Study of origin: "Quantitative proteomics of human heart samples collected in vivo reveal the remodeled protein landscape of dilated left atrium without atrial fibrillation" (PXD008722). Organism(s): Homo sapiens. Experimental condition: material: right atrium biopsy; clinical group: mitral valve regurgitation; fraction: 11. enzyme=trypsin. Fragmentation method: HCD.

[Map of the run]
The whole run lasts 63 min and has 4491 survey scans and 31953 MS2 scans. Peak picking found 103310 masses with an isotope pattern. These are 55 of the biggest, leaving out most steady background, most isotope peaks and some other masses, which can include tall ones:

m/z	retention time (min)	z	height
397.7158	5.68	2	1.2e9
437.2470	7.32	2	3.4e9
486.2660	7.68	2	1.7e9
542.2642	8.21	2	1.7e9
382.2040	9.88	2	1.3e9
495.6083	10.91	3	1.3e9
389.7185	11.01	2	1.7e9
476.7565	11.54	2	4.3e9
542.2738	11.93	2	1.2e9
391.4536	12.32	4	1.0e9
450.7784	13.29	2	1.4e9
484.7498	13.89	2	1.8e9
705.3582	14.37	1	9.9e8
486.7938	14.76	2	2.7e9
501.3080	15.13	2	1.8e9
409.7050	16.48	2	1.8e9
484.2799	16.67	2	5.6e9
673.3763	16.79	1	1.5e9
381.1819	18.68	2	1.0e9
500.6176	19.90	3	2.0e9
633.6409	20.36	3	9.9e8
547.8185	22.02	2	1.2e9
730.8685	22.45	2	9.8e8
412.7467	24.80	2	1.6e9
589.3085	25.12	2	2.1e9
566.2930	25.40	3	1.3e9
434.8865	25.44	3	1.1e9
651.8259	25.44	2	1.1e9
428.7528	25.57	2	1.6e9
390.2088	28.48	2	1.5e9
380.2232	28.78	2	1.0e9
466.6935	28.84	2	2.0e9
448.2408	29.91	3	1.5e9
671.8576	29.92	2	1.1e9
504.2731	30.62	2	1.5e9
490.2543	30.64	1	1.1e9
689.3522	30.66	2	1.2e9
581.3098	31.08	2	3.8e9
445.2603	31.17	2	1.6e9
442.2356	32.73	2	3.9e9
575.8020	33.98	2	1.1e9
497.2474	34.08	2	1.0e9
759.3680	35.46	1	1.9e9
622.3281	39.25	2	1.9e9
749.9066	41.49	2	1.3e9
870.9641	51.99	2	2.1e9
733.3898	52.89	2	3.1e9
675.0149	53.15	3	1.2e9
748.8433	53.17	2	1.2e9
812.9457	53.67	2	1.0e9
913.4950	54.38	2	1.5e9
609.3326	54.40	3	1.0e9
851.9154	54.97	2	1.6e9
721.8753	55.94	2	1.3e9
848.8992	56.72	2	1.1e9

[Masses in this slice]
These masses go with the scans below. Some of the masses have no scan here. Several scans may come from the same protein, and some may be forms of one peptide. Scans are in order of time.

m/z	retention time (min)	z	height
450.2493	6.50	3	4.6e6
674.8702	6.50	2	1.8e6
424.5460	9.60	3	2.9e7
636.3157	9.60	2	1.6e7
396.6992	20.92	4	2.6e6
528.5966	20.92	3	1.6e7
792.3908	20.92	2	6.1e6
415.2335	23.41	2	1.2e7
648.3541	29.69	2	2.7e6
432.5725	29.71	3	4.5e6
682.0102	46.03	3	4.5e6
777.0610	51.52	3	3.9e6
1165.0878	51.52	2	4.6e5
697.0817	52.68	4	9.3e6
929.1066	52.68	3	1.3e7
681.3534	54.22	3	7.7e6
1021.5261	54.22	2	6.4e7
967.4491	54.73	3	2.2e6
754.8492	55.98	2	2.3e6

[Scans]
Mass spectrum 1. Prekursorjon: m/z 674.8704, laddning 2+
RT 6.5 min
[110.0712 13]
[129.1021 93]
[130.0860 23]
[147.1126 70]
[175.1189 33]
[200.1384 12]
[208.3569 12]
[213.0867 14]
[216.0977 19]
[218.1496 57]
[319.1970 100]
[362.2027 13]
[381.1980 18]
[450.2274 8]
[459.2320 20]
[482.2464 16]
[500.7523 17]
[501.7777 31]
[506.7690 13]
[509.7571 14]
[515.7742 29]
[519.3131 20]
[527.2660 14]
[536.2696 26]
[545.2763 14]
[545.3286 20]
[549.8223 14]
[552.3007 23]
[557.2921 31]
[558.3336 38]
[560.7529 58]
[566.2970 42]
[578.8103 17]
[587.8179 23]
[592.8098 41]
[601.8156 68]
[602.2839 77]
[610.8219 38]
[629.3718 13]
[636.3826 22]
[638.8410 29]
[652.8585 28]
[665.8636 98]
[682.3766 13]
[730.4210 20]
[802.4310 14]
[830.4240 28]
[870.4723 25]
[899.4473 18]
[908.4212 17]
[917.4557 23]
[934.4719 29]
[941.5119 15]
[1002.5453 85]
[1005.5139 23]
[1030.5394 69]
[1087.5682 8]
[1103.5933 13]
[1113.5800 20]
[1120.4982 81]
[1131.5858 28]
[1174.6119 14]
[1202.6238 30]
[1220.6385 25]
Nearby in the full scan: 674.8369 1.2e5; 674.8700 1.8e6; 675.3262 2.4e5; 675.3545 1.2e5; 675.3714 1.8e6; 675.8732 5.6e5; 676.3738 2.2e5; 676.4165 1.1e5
Fragment annotation:
y1 +K	147.1126
y2 +A	218.1496
y3 +T	319.1970
y5 +SI	519.3131
y6 +Y	682.3766
b3 +RSH	381.1980
b4 +T	482.2464
b7 +GKY	830.4240
b8 +S	917.4557
b8^2+	459.2320
b9 +I	1030.5394
b9^2+	515.7742
b10 +T	1131.5858
b10^2+	566.2970
b11 +A	1202.6238
b11^2+	601.8156
y1-18	129.1021
y1-17	130.0860
y2-18	200.1384
y11-18	1174.6119
y11-18^2+	587.8179
b8-18	899.4473
b8-18^2+	450.2274
b9-18^2+	506.7690
b10-18	1113.5800
b10-18^2+	557.2921
b11-18^2+	592.8098
a7	802.4310
a9	1002.5453
a10	1103.5933
prec-18^2+	665.8636
H immonium	110.0712
Possible peptides:
1. RSHTGKYSITAK, probability 99%
Source protein: Titin (TTN, Q8WZ42)

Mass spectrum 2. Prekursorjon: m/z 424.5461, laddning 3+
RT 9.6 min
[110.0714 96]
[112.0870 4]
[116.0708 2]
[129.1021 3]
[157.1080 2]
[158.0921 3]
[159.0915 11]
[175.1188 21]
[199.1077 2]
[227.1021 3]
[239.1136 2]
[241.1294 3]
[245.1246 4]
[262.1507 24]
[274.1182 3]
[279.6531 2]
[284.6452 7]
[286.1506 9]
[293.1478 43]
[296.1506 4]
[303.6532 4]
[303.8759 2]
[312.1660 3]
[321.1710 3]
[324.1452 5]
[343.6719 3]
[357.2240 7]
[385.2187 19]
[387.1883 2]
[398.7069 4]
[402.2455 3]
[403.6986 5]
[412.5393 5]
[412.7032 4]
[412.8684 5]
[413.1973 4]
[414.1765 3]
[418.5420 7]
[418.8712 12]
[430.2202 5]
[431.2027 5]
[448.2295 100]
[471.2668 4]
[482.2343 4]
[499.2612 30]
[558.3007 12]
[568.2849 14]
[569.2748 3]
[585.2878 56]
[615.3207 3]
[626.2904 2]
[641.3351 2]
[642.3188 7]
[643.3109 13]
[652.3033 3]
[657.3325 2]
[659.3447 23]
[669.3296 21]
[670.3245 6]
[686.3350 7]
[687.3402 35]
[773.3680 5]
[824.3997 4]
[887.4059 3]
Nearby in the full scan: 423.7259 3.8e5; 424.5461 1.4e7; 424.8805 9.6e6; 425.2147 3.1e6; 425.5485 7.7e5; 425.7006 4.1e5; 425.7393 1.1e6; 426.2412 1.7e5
Fragment annotation:
y1 +R	175.1188
y2 +S	262.1507
y3 +W	448.2295
y4 +H	585.2878
y4^2+	293.1478
y5 +T	686.3350
y5^2+	343.6719
y6 +S	773.3680
y6^2+	387.1883
y7 +N	887.4059
b2 +RE	286.1506
b3 +V	385.2187
b4 +N	499.2612
b6 +ST	687.3402
b7 +H	824.3997
b7^2+	412.7032
y1-18	157.1080
y1-17	158.0921
y2-17	245.1246
y3-18	430.2202
y3-17	431.2027
b4-17	482.2343
b4-18^2+	241.1294
b5-18	568.2849
b5-18^2+	284.6452
b6-18	669.3296
b7-18^2+	403.6986
a3	357.2240
a4	471.2668
a6	659.3447
prec-18^3+	418.5420
prec-17^3+	418.8712
internal TH	239.1136
internal WS	274.1182
internal HW-28	296.1506
internal HW	324.1452
H immonium	110.0714
R-17 immonium	112.0870
W immonium	159.0915
Possible peptides:
1. REVNSTHWSR, probability 99%
Source protein: Titin (TTN, Q8WZ42)

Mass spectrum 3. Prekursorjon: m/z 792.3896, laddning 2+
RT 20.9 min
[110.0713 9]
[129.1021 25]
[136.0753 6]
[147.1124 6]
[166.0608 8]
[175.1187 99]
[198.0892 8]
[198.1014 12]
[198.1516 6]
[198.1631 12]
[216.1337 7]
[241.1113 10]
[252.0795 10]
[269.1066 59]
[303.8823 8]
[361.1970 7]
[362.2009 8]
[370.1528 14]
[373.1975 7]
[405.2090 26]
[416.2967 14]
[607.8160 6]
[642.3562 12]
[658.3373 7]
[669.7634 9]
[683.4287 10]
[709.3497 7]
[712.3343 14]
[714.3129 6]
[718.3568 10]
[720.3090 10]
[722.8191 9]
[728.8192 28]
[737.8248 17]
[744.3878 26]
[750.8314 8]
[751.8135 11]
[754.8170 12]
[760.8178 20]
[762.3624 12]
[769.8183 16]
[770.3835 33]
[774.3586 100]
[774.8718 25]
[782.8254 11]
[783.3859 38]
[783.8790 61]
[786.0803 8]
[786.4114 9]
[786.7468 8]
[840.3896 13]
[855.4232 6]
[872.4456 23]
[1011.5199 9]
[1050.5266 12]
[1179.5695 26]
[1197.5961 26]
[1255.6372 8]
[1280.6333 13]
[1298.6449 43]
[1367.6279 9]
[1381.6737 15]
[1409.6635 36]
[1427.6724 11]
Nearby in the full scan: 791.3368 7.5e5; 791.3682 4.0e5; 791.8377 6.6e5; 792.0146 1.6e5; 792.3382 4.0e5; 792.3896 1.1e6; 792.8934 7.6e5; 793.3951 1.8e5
Fragment annotation:
y1 +R	175.1187
y3 +TE	405.2090
y6 +PIE	744.3878
y7 +Q	872.4456
y9^2+ +WR	607.8160
y10^2+ +T	658.3373
b2 +MH	269.1066
b3 +T	370.1528
b5 +WR	712.3343
b6 +Q	840.3896
b8 +PI	1050.5266
b9 +E	1179.5695
b11 +TE	1409.6635
y7-17	855.4232
y8-17	1011.5199
y9-17	1197.5961
y10-17	1298.6449
y11-17^2+	718.3568
a2	241.1113
a11	1381.6737
prec-18^2+	783.3859
prec-17^2+	783.8790
H immonium	110.0713
Possible peptides:
1. MHTWRQPIETER, probability 99%
Source protein: Titin (TTN, Q8WZ42)

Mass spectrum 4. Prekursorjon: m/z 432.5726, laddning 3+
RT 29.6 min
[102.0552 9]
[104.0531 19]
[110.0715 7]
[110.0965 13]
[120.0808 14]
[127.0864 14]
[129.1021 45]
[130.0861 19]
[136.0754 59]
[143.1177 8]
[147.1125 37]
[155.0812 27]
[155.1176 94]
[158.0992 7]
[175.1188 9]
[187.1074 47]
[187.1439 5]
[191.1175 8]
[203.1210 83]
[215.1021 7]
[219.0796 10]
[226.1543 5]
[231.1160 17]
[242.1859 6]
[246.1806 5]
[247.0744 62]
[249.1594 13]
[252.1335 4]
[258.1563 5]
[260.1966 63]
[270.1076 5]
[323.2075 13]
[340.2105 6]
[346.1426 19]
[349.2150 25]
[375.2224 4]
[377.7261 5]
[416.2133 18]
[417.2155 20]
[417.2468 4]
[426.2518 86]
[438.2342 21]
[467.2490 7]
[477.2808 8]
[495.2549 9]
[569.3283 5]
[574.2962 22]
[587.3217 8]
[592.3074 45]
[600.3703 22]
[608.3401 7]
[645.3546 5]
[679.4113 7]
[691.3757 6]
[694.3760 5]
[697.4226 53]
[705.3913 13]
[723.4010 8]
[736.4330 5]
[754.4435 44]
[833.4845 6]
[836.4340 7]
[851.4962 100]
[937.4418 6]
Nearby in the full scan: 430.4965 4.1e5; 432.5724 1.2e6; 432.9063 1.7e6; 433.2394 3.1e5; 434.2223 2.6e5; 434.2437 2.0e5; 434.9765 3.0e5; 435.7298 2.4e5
Fragment annotation:
y1 +K	147.1125
y2 +L	260.1966
y3 +D	375.2224
y5 +PK	600.3703
y6 +P	697.4226
y6^2+	349.2150
y7 +G	754.4435
y7^2+	377.7261
y8 +P	851.4962
y8^2+	426.2518
b2 +VM	231.1160
b3 +D	346.1426
y1-18	129.1021
y1-17	130.0861
y2-18	242.1859
y6-18	679.4113
y6-18^2+	340.2105
y7-18	736.4330
y8-18	833.4845
y8-18^2+	417.2468
a2	203.1210
internal PG-28	127.0864
internal PG	155.0812
internal DV-28	187.1074
internal DV	215.1021
internal MD-28	219.0796
internal PK	226.1543
internal MD	247.0744
internal PGP	252.1335
internal PPK	323.2075
internal PPKD	438.2342
internal PGPPK	477.2808
internal PGPPKD	592.3074
M immonium	104.0531
Possible peptides:
1. VMDVPGPPKDLK, probability 99%
Source protein: Titin (TTN, Q8WZ42)

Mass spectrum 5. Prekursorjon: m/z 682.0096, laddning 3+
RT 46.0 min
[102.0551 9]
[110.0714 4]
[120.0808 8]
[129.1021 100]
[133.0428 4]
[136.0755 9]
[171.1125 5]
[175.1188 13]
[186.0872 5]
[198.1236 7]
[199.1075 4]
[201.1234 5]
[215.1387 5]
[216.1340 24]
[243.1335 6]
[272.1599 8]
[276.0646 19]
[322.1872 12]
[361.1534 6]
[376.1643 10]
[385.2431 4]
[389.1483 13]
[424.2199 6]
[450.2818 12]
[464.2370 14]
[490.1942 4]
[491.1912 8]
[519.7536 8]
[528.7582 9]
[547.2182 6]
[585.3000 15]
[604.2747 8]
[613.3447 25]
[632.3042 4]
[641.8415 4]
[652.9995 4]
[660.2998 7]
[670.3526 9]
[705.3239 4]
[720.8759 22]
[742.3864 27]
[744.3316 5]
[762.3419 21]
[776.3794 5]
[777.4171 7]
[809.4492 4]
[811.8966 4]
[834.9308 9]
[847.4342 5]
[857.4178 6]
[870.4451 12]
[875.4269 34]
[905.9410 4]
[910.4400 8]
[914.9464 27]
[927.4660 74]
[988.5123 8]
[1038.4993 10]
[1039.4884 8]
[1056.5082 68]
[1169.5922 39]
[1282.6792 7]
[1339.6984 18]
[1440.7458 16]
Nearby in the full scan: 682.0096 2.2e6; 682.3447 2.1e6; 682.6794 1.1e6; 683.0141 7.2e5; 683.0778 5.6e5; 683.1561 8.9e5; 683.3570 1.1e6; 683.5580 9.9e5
Fragment annotation:
y1 +R	175.1188
y2 +F	322.1872
y3 +K	450.2818
y4 +Y	613.3447
y5 +E	742.3864
y6 +Q	870.4451
y7 +G	927.4660
y7^2+	464.2370
y8 +E	1056.5082
y8^2+	528.7582
y9 +L	1169.5922
y9^2+	585.3000
y10 +L	1282.6792
y10^2+	641.8415
y11 +G	1339.6984
y11^2+	670.3526
y12 +T	1440.7458
y12^2+	720.8759
y13^2+ +I	777.4171
y14^2+ +D	834.9308
y15^2+ +C[+57.0215]	914.9464
y16^3+ +K	652.9995
b2 +SK	216.1340
b3 +C[+57.0215]	376.1643
b4 +D	491.1912
b5 +I	604.2747
b6 +T	705.3239
b7 +G	762.3419
b8 +L	875.4269
b9 +L	988.5123
y7-17	910.4400
y8-18	1038.4993
y8-17	1039.4884
y8-18^2+	519.7536
y15-18^2+	905.9410
b2-18	198.1236
b2-17	199.1075
b7-18	744.3316
b8-18	857.4178
a8	847.4342
internal GL	171.1125
internal GQ	186.0872
internal IT	215.1387
internal LE	243.1335
internal ITG	272.1599
internal C[+57.0215]D	276.0646
internal ITGL	385.2431
internal C[+57.0215]DI	389.1483
internal C[+57.0215]DIT	490.1942
E immonium	102.0551
F immonium	120.0808
C(cam) immonium	133.0428
Y immonium	136.0755
Possible peptides:
1. SKC[+57.0215]DITGLLEGQEYKFR, probability 99%
Source protein: Titin (TTN, Q8WZ42)

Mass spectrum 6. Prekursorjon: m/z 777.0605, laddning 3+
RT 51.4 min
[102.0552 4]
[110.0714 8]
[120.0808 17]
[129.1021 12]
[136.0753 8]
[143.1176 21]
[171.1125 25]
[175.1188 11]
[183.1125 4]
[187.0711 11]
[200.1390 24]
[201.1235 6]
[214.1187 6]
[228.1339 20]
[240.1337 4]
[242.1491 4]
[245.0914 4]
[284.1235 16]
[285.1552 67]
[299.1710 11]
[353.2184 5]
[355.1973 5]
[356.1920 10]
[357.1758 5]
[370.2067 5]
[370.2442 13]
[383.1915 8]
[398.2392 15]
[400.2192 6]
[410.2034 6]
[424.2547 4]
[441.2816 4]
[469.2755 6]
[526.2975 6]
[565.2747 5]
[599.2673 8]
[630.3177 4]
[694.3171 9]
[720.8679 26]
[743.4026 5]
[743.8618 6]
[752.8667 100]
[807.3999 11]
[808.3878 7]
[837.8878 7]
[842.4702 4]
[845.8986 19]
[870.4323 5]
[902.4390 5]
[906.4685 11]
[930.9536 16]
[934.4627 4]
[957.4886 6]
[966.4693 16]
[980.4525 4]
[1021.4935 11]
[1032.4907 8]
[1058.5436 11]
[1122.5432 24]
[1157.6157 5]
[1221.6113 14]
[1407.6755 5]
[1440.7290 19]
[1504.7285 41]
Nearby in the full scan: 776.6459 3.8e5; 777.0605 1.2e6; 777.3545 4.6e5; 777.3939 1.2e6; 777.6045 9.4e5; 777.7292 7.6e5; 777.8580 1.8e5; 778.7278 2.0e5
Fragment annotation:
y1 +R	175.1188
y4 +M[+15.9949]KD	565.2747
y5 +E	694.3171
y6 +I	807.3999
y7 +V	906.4685
y8 +D	1021.4935
y9 +T	1122.5432
y10 +V	1221.6113
y12 +GE	1407.6755
y13 +P	1504.7285
y13^2+	752.8667
y15^2+ +GE	845.8986
y16^2+ +I	902.4390
y17^2+ +G	930.9536
y18^2+ +A	966.4693
b2 +AV	171.1125
b3 +N	285.1552
b4 +I	398.2392
b5 +A	469.2755
b6 +G	526.2975
y5-64	630.3177
y6-64	743.4026
y7-64	842.4702
y9-64	1058.5436
y10-64	1157.6157
y13-64	1440.7290
y13-64^2+	720.8679
y13-18^2+	743.8618
y14-18^2+	808.3878
a2	143.1176
a4	370.2442
a5	441.2816
internal VT-18	183.1125
internal GE	187.0711
internal NI-28	200.1390
internal VT	201.1235
internal VN	214.1187
internal NI	228.1339
internal IAG	242.1491
internal GEP	284.1235
internal NIA	299.1710
internal NIAG	356.1920
internal GIGE	357.1758
internal PGEV	383.1915
internal PGEVTD	599.2673
E immonium	102.0552
Possible peptides:
1. AVNIAGIGEPGEVTDVIEM[+15.9949]KDR, probability 99%
Source protein: Titin (TTN, Q8WZ42)

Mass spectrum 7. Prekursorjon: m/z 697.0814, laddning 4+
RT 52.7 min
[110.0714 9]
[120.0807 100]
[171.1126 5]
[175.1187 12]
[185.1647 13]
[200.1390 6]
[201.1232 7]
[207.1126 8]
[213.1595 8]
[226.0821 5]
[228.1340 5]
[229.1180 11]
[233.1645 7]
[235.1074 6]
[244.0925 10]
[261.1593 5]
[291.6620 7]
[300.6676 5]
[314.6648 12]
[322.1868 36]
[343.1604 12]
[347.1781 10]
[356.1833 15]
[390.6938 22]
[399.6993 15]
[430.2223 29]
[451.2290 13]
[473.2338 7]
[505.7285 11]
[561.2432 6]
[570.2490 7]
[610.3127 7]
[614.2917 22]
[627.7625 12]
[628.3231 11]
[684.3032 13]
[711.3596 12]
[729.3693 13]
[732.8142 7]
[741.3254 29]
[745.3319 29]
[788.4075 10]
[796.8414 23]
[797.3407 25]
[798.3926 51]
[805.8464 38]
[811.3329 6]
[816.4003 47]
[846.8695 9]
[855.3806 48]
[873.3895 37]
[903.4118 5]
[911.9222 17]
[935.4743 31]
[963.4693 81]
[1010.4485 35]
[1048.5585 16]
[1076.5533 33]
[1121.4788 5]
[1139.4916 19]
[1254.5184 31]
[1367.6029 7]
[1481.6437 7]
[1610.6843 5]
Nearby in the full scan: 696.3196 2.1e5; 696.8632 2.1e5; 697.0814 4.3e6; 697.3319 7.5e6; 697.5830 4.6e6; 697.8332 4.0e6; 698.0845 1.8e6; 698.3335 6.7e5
Fragment annotation:
y1 +R	175.1187
y2 +F	322.1868
y3 +E	451.2290
y4 +Y	614.2917
y5 +M	745.3319
y6 +Q	873.3895
y7 +H	1010.4485
y7^2+	505.7285
y8 +E	1139.4916
y8^2+	570.2490
y9 +D	1254.5184
y9^2+	627.7625
y10 +L	1367.6029
y10^2+	684.3032
y11 +N	1481.6437
y11^2+	741.3254
y12 +E	1610.6843
y12^2+	805.8464
y13^2+ +V	855.3806
y14^2+ +L	911.9222
b3 +RLC[+57.0215]	430.2223
b5 +PT	628.3231
b5^2+	314.6648
b6 +T	729.3693
b7 +S	816.4003
b8 +F	963.4693
b9 +L	1076.5533
y8-18	1121.4788
y8-18^2+	561.2432
y11-17^2+	732.8142
y12-18^2+	796.8414
y12-17^2+	797.3407
y13-17^2+	846.8695
y14-17^2+	903.4118
b5-18	610.3127
b6-18	711.3596
b6-18^2+	356.1833
b7-18	798.3926
b7-18^2+	399.6993
b8-18^2+	473.2338
a7	788.4075
a8	935.4743
a9	1048.5585
internal LV-28	185.1647
internal NL-28	200.1390
internal VE-28	201.1232
internal SF-28	207.1126
internal LV	213.1595
internal EN-18	226.0821
internal NL	228.1340
internal VE	229.1180
internal FL-28	233.1645
internal SF	235.1074
internal EN	244.0925
internal FL	261.1593
internal VEN	343.1604
H immonium	110.0714
F immonium	120.0807
Possible peptides:
1. RLC[+57.0215]PTTSFLVENLDEHQMYEFR, probability 99%
Source protein: Titin (TTN, Q8WZ42)

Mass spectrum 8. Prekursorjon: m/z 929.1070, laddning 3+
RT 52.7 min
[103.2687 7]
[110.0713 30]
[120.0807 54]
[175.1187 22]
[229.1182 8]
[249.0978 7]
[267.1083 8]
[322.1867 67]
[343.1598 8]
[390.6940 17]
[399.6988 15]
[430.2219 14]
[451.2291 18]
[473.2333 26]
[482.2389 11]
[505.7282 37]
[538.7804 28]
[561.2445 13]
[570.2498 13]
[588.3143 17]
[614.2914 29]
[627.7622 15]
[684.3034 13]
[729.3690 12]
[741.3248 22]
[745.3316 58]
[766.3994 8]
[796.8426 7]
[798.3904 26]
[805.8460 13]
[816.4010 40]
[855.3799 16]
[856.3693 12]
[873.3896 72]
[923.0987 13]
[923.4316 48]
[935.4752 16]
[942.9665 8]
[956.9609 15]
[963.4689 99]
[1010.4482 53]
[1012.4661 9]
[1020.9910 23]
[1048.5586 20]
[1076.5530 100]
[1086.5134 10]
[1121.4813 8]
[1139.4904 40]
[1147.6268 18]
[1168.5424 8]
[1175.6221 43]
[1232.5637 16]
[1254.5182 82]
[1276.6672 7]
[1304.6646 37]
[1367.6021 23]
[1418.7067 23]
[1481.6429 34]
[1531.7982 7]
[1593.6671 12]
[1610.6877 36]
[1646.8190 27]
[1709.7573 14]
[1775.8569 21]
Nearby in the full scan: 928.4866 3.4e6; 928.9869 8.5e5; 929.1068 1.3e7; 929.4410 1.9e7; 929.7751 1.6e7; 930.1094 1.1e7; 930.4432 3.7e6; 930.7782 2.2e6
The same neutral mass as scan 7, at another charge and at about the same time. The peaks in common include scan 7's y9^2+, y10, y10^2+, y11, y11^2+, y12, y12^2+ and y13^2+.
Fragment annotation:
y1 +R	175.1187
y2 +F	322.1867
y3 +E	451.2291
y4 +Y	614.2914
y5 +M	745.3316
y6 +Q	873.3896
y7 +H	1010.4482
y7^2+	505.7282
y8 +E	1139.4904
y8^2+	570.2498
y9 +D	1254.5182
y9^2+	627.7622
y10 +L	1367.6021
y10^2+	684.3034
y11 +N	1481.6429
y11^2+	741.3248
y12 +E	1610.6877
y12^2+	805.8460
y13 +V	1709.7573
y13^2+	855.3799
b3 +RLC[+57.0215]	430.2219
b6 +PTT	729.3690
b7 +S	816.4010
b8 +F	963.4689
b8^2+	482.2389
b9 +L	1076.5530
b9^2+	538.7804
b10 +V	1175.6221
b10^2+	588.3143
b11 +E	1304.6646
b12 +N	1418.7067
b13 +L	1531.7982
b13^2+	766.3994
b14 +D	1646.8190
b15 +E	1775.8569
b16^2+ +H	956.9609
b17^2+ +Q	1020.9910
b18^2+ +M	1086.5134
b20^2+ +YE	1232.5637
y6-17	856.3693
y8-18	1121.4813
y8-18^2+	561.2445
y12-17	1593.6671
y12-18^2+	796.8426
b7-18	798.3904
b7-18^2+	399.6988
b8-18^2+	473.2333
a8	935.4752
a9	1048.5586
a10	1147.6268
a11	1276.6672
prec-18^3+	923.0987
prec-17^3+	923.4316
internal VE	229.1182
internal EH-18	249.0978
internal EH	267.1083
internal VEN	343.1598
H immonium	110.0713
F immonium	120.0807
Possible peptides:
1. RLC[+57.0215]PTTSFLVENLDEHQMYEFR, probability 99%
Source protein: Titin (TTN, Q8WZ42)

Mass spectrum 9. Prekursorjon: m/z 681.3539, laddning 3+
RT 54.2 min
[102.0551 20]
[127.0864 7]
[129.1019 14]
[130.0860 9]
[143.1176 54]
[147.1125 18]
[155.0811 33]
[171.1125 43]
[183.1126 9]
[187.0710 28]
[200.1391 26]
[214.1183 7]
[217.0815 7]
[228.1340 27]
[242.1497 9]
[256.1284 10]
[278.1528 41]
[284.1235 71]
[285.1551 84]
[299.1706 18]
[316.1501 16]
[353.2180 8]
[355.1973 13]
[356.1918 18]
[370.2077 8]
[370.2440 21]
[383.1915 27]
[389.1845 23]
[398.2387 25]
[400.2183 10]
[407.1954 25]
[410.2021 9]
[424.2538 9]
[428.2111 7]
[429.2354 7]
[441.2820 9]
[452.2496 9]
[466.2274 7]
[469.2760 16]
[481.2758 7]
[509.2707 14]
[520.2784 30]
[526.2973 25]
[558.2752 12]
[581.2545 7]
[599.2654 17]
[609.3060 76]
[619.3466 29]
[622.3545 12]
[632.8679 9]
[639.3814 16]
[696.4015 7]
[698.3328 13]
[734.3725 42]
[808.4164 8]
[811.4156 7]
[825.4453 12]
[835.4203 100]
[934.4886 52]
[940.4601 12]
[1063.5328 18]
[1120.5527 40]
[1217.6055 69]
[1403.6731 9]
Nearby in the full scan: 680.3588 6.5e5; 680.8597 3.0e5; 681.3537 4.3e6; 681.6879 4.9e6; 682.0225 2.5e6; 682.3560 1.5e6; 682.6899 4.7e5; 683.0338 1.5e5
Compared with scan 6, this peptide measures about 287.12 Da lighter. Shared peaks include that scan's b2, b3, b4, b5 and b6. Shifted by that mass: that scan's y4 to 278.1528 (y2 here), y5 to 407.1954 (y3 here), y6 to 520.2784 (y4 here), y7 to 619.3466 (y5 here), y8 to 734.3725 (y6 here).
Fragment annotation:
y1 +K	147.1125
y2 +M	278.1528
y3 +E	407.1954
y4 +I	520.2784
y5 +V	619.3466
y6 +D	734.3725
y7 +T	835.4203
y8 +V	934.4886
y9 +E	1063.5328
y10 +G	1120.5527
y11 +P	1217.6055
y11^2+	609.3060
y13 +GE	1403.6731
b2 +AV	171.1125
b3 +N	285.1551
b4 +I	398.2387
b5 +A	469.2760
b6 +G	526.2973
b7 +I	639.3814
b8 +G	696.4015
b9 +E	825.4453
y1-18	129.1019
y1-17	130.0860
y3-18	389.1845
b5-17	452.2496
b6-17	509.2707
b7-17	622.3545
b9-17	808.4164
a2	143.1176
a4	370.2440
a5	441.2820
internal PG-28	127.0864
internal PG	155.0811
internal GE	187.0710
internal NI-28	200.1391
internal VN	214.1183
internal TD	217.0815
internal NI	228.1340
internal IAG	242.1497
internal GEP	284.1235
internal NIA	299.1706
internal VTD	316.1501
internal NIAG	356.1918
internal PGEV	383.1915
internal TDVI	429.2354
internal PGEVTD	599.2654
E immonium	102.0551
Possible peptides:
1. AVNIAGIGEPGEVTDVIEMK, probability 99%
Source protein: Titin (TTN, Q8WZ42)

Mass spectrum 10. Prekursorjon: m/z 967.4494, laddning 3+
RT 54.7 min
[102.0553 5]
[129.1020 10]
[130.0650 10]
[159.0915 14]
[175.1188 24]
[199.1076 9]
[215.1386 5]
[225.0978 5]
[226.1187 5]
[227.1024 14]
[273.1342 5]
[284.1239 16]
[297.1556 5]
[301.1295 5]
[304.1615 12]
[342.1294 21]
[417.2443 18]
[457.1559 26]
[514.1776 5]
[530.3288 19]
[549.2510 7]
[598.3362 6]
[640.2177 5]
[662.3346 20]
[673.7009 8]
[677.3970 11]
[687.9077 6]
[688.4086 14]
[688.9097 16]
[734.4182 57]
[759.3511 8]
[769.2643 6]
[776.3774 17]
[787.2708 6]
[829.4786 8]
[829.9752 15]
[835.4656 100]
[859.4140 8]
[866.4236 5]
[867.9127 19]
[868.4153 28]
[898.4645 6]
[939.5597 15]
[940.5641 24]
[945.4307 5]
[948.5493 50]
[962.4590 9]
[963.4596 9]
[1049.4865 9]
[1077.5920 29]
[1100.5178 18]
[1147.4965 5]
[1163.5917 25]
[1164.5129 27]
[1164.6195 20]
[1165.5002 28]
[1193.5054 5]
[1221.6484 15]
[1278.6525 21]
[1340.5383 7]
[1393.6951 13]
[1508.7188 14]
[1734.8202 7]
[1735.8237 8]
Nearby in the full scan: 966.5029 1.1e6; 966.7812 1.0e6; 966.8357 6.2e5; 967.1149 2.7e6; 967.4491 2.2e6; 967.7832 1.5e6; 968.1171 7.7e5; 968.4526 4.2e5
Fragment annotation:
y1 +R	175.1188
y2 +E	304.1615
y3 +I	417.2443
y4 +I	530.3288
y5 +F	677.3970
y6 +G	734.4182
y7 +T	835.4656
y8 +I	948.5493
y9 +E	1077.5920
y10 +S	1164.6195
y11 +G	1221.6484
y13 +DG	1393.6951
y14 +D	1508.7188
y16 +PE	1734.8202
y16^2+	867.9127
b4	549.2510
b5 +L	662.3346
b6 +N	776.3774
b7 +W	962.4590
b8 +S	1049.4865
b9 +D	1164.5129
b5-64	598.3362
b6-17	759.3511
b7-64	898.4645
b7-17	945.4307
b9-64	1100.5178
b9-17	1147.4965
internal PE-28	199.1076
internal IT	215.1386
internal PE	227.1024
internal NW-28	273.1342
internal NW	301.1295
internal DPE	342.1294
internal DPED	457.1559
internal PEDDG	514.1776
E immonium	102.0553
W immonium	159.0915
y16^2+ 13C	868.4153
b7 13C	963.4596
y16 13C	1735.8237
Possible peptides:
1. KM[+15.9949]C[+57.0215]LLNWSDPEDDGGSEITGFIIER via the M+2 peak, probability 99%
Source protein: Titin (TTN, Q8WZ42)

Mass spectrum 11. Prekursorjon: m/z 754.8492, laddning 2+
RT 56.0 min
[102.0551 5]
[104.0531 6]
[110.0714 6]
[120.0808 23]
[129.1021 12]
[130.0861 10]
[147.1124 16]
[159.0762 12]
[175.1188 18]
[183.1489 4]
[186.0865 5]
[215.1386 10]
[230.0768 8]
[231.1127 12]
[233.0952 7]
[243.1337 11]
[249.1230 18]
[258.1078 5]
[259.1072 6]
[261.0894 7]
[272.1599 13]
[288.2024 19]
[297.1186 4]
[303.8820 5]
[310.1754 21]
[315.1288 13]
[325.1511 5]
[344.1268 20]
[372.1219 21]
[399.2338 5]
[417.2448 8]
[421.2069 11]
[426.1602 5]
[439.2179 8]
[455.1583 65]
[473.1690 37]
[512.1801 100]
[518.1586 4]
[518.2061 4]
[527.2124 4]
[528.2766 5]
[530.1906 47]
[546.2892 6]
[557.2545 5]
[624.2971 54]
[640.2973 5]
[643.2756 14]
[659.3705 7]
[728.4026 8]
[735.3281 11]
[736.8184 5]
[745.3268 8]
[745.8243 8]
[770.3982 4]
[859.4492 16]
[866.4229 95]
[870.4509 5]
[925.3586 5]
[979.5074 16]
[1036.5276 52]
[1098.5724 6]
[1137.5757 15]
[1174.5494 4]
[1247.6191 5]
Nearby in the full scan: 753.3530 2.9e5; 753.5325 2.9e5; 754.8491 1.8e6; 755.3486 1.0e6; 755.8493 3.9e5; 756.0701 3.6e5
Fragment annotation:
y1 +K	147.1124
y2 +Y	310.1754
y3 +E	439.2179
y5 +GQ	624.2971
y7 +LE	866.4229
y8 +L	979.5074
y9 +G	1036.5276
y10 +T	1137.5757
b3 +C[+39.9949]DI	372.1219
b4 +T	473.1690
b5 +G	530.1906
b6 +L	643.2756
y1-18	129.1021
y1-17	130.0861
y3-18	421.2069
y6-18	735.3281
b4-18	455.1583
b5-18	512.1801
a3	344.1268
internal TG	159.0762
internal GQ	186.0865
internal IT	215.1386
internal LE	243.1337
internal QE	258.1078
internal ITG	272.1599
internal EGQ-18	297.1186
internal EGQ	315.1288
E immonium	102.0551
Possible peptides:
1. C[+39.9949]DITGLLEGQEYK, probability 70%
Source protein: Titin (TTN, Q8WZ42), if the peptide is right

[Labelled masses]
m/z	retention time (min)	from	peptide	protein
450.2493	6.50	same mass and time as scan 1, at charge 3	RSHTGKYSITAK	TTN
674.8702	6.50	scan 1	RSHTGKYSITAK	TTN
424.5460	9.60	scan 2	REVNSTHWSR	TTN
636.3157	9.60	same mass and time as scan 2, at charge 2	REVNSTHWSR	TTN
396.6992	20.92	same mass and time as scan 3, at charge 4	MHTWRQPIETER	TTN
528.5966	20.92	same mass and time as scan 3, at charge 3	MHTWRQPIETER	TTN
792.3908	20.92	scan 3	MHTWRQPIETER	TTN
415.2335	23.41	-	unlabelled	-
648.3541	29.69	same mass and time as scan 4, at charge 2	VMDVPGPPKDLK	TTN
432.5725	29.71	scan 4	VMDVPGPPKDLK	TTN
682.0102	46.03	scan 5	SKC[+57.0215]DITGLLEGQEYKFR	TTN
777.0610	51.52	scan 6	AVNIAGIGEPGEVTDVIEM[+15.9949]KDR	TTN
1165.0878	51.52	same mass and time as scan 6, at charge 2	AVNIAGIGEPGEVTDVIEM[+15.9949]KDR	TTN
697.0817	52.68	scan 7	RLC[+57.0215]PTTSFLVENLDEHQMYEFR	TTN
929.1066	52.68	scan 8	RLC[+57.0215]PTTSFLVENLDEHQMYEFR	TTN
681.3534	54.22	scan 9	AVNIAGIGEPGEVTDVIEMK	TTN
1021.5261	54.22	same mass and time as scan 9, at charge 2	AVNIAGIGEPGEVTDVIEMK	TTN
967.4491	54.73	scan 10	KM[+15.9949]C[+57.0215]LLNWSDPEDDGGSEITGFIIER via the M+2 peak	TTN
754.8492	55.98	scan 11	C[+39.9949]DITGLLEGQEYK (uncertain)	TTN, if the peptide is right

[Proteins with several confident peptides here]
- Scans 1, 2, 3, 4, 5, 6, 7, 8, 9 and 10: 9 peptides of Titin (TTN, Q8WZ42). These scans cover residues 15868-15877, 16138-16162, 16167-16195, 16274-16295, 16810-16821, 16835-16846 and 17424-17445 of its 34350 residues. Scan 11 may belong here too.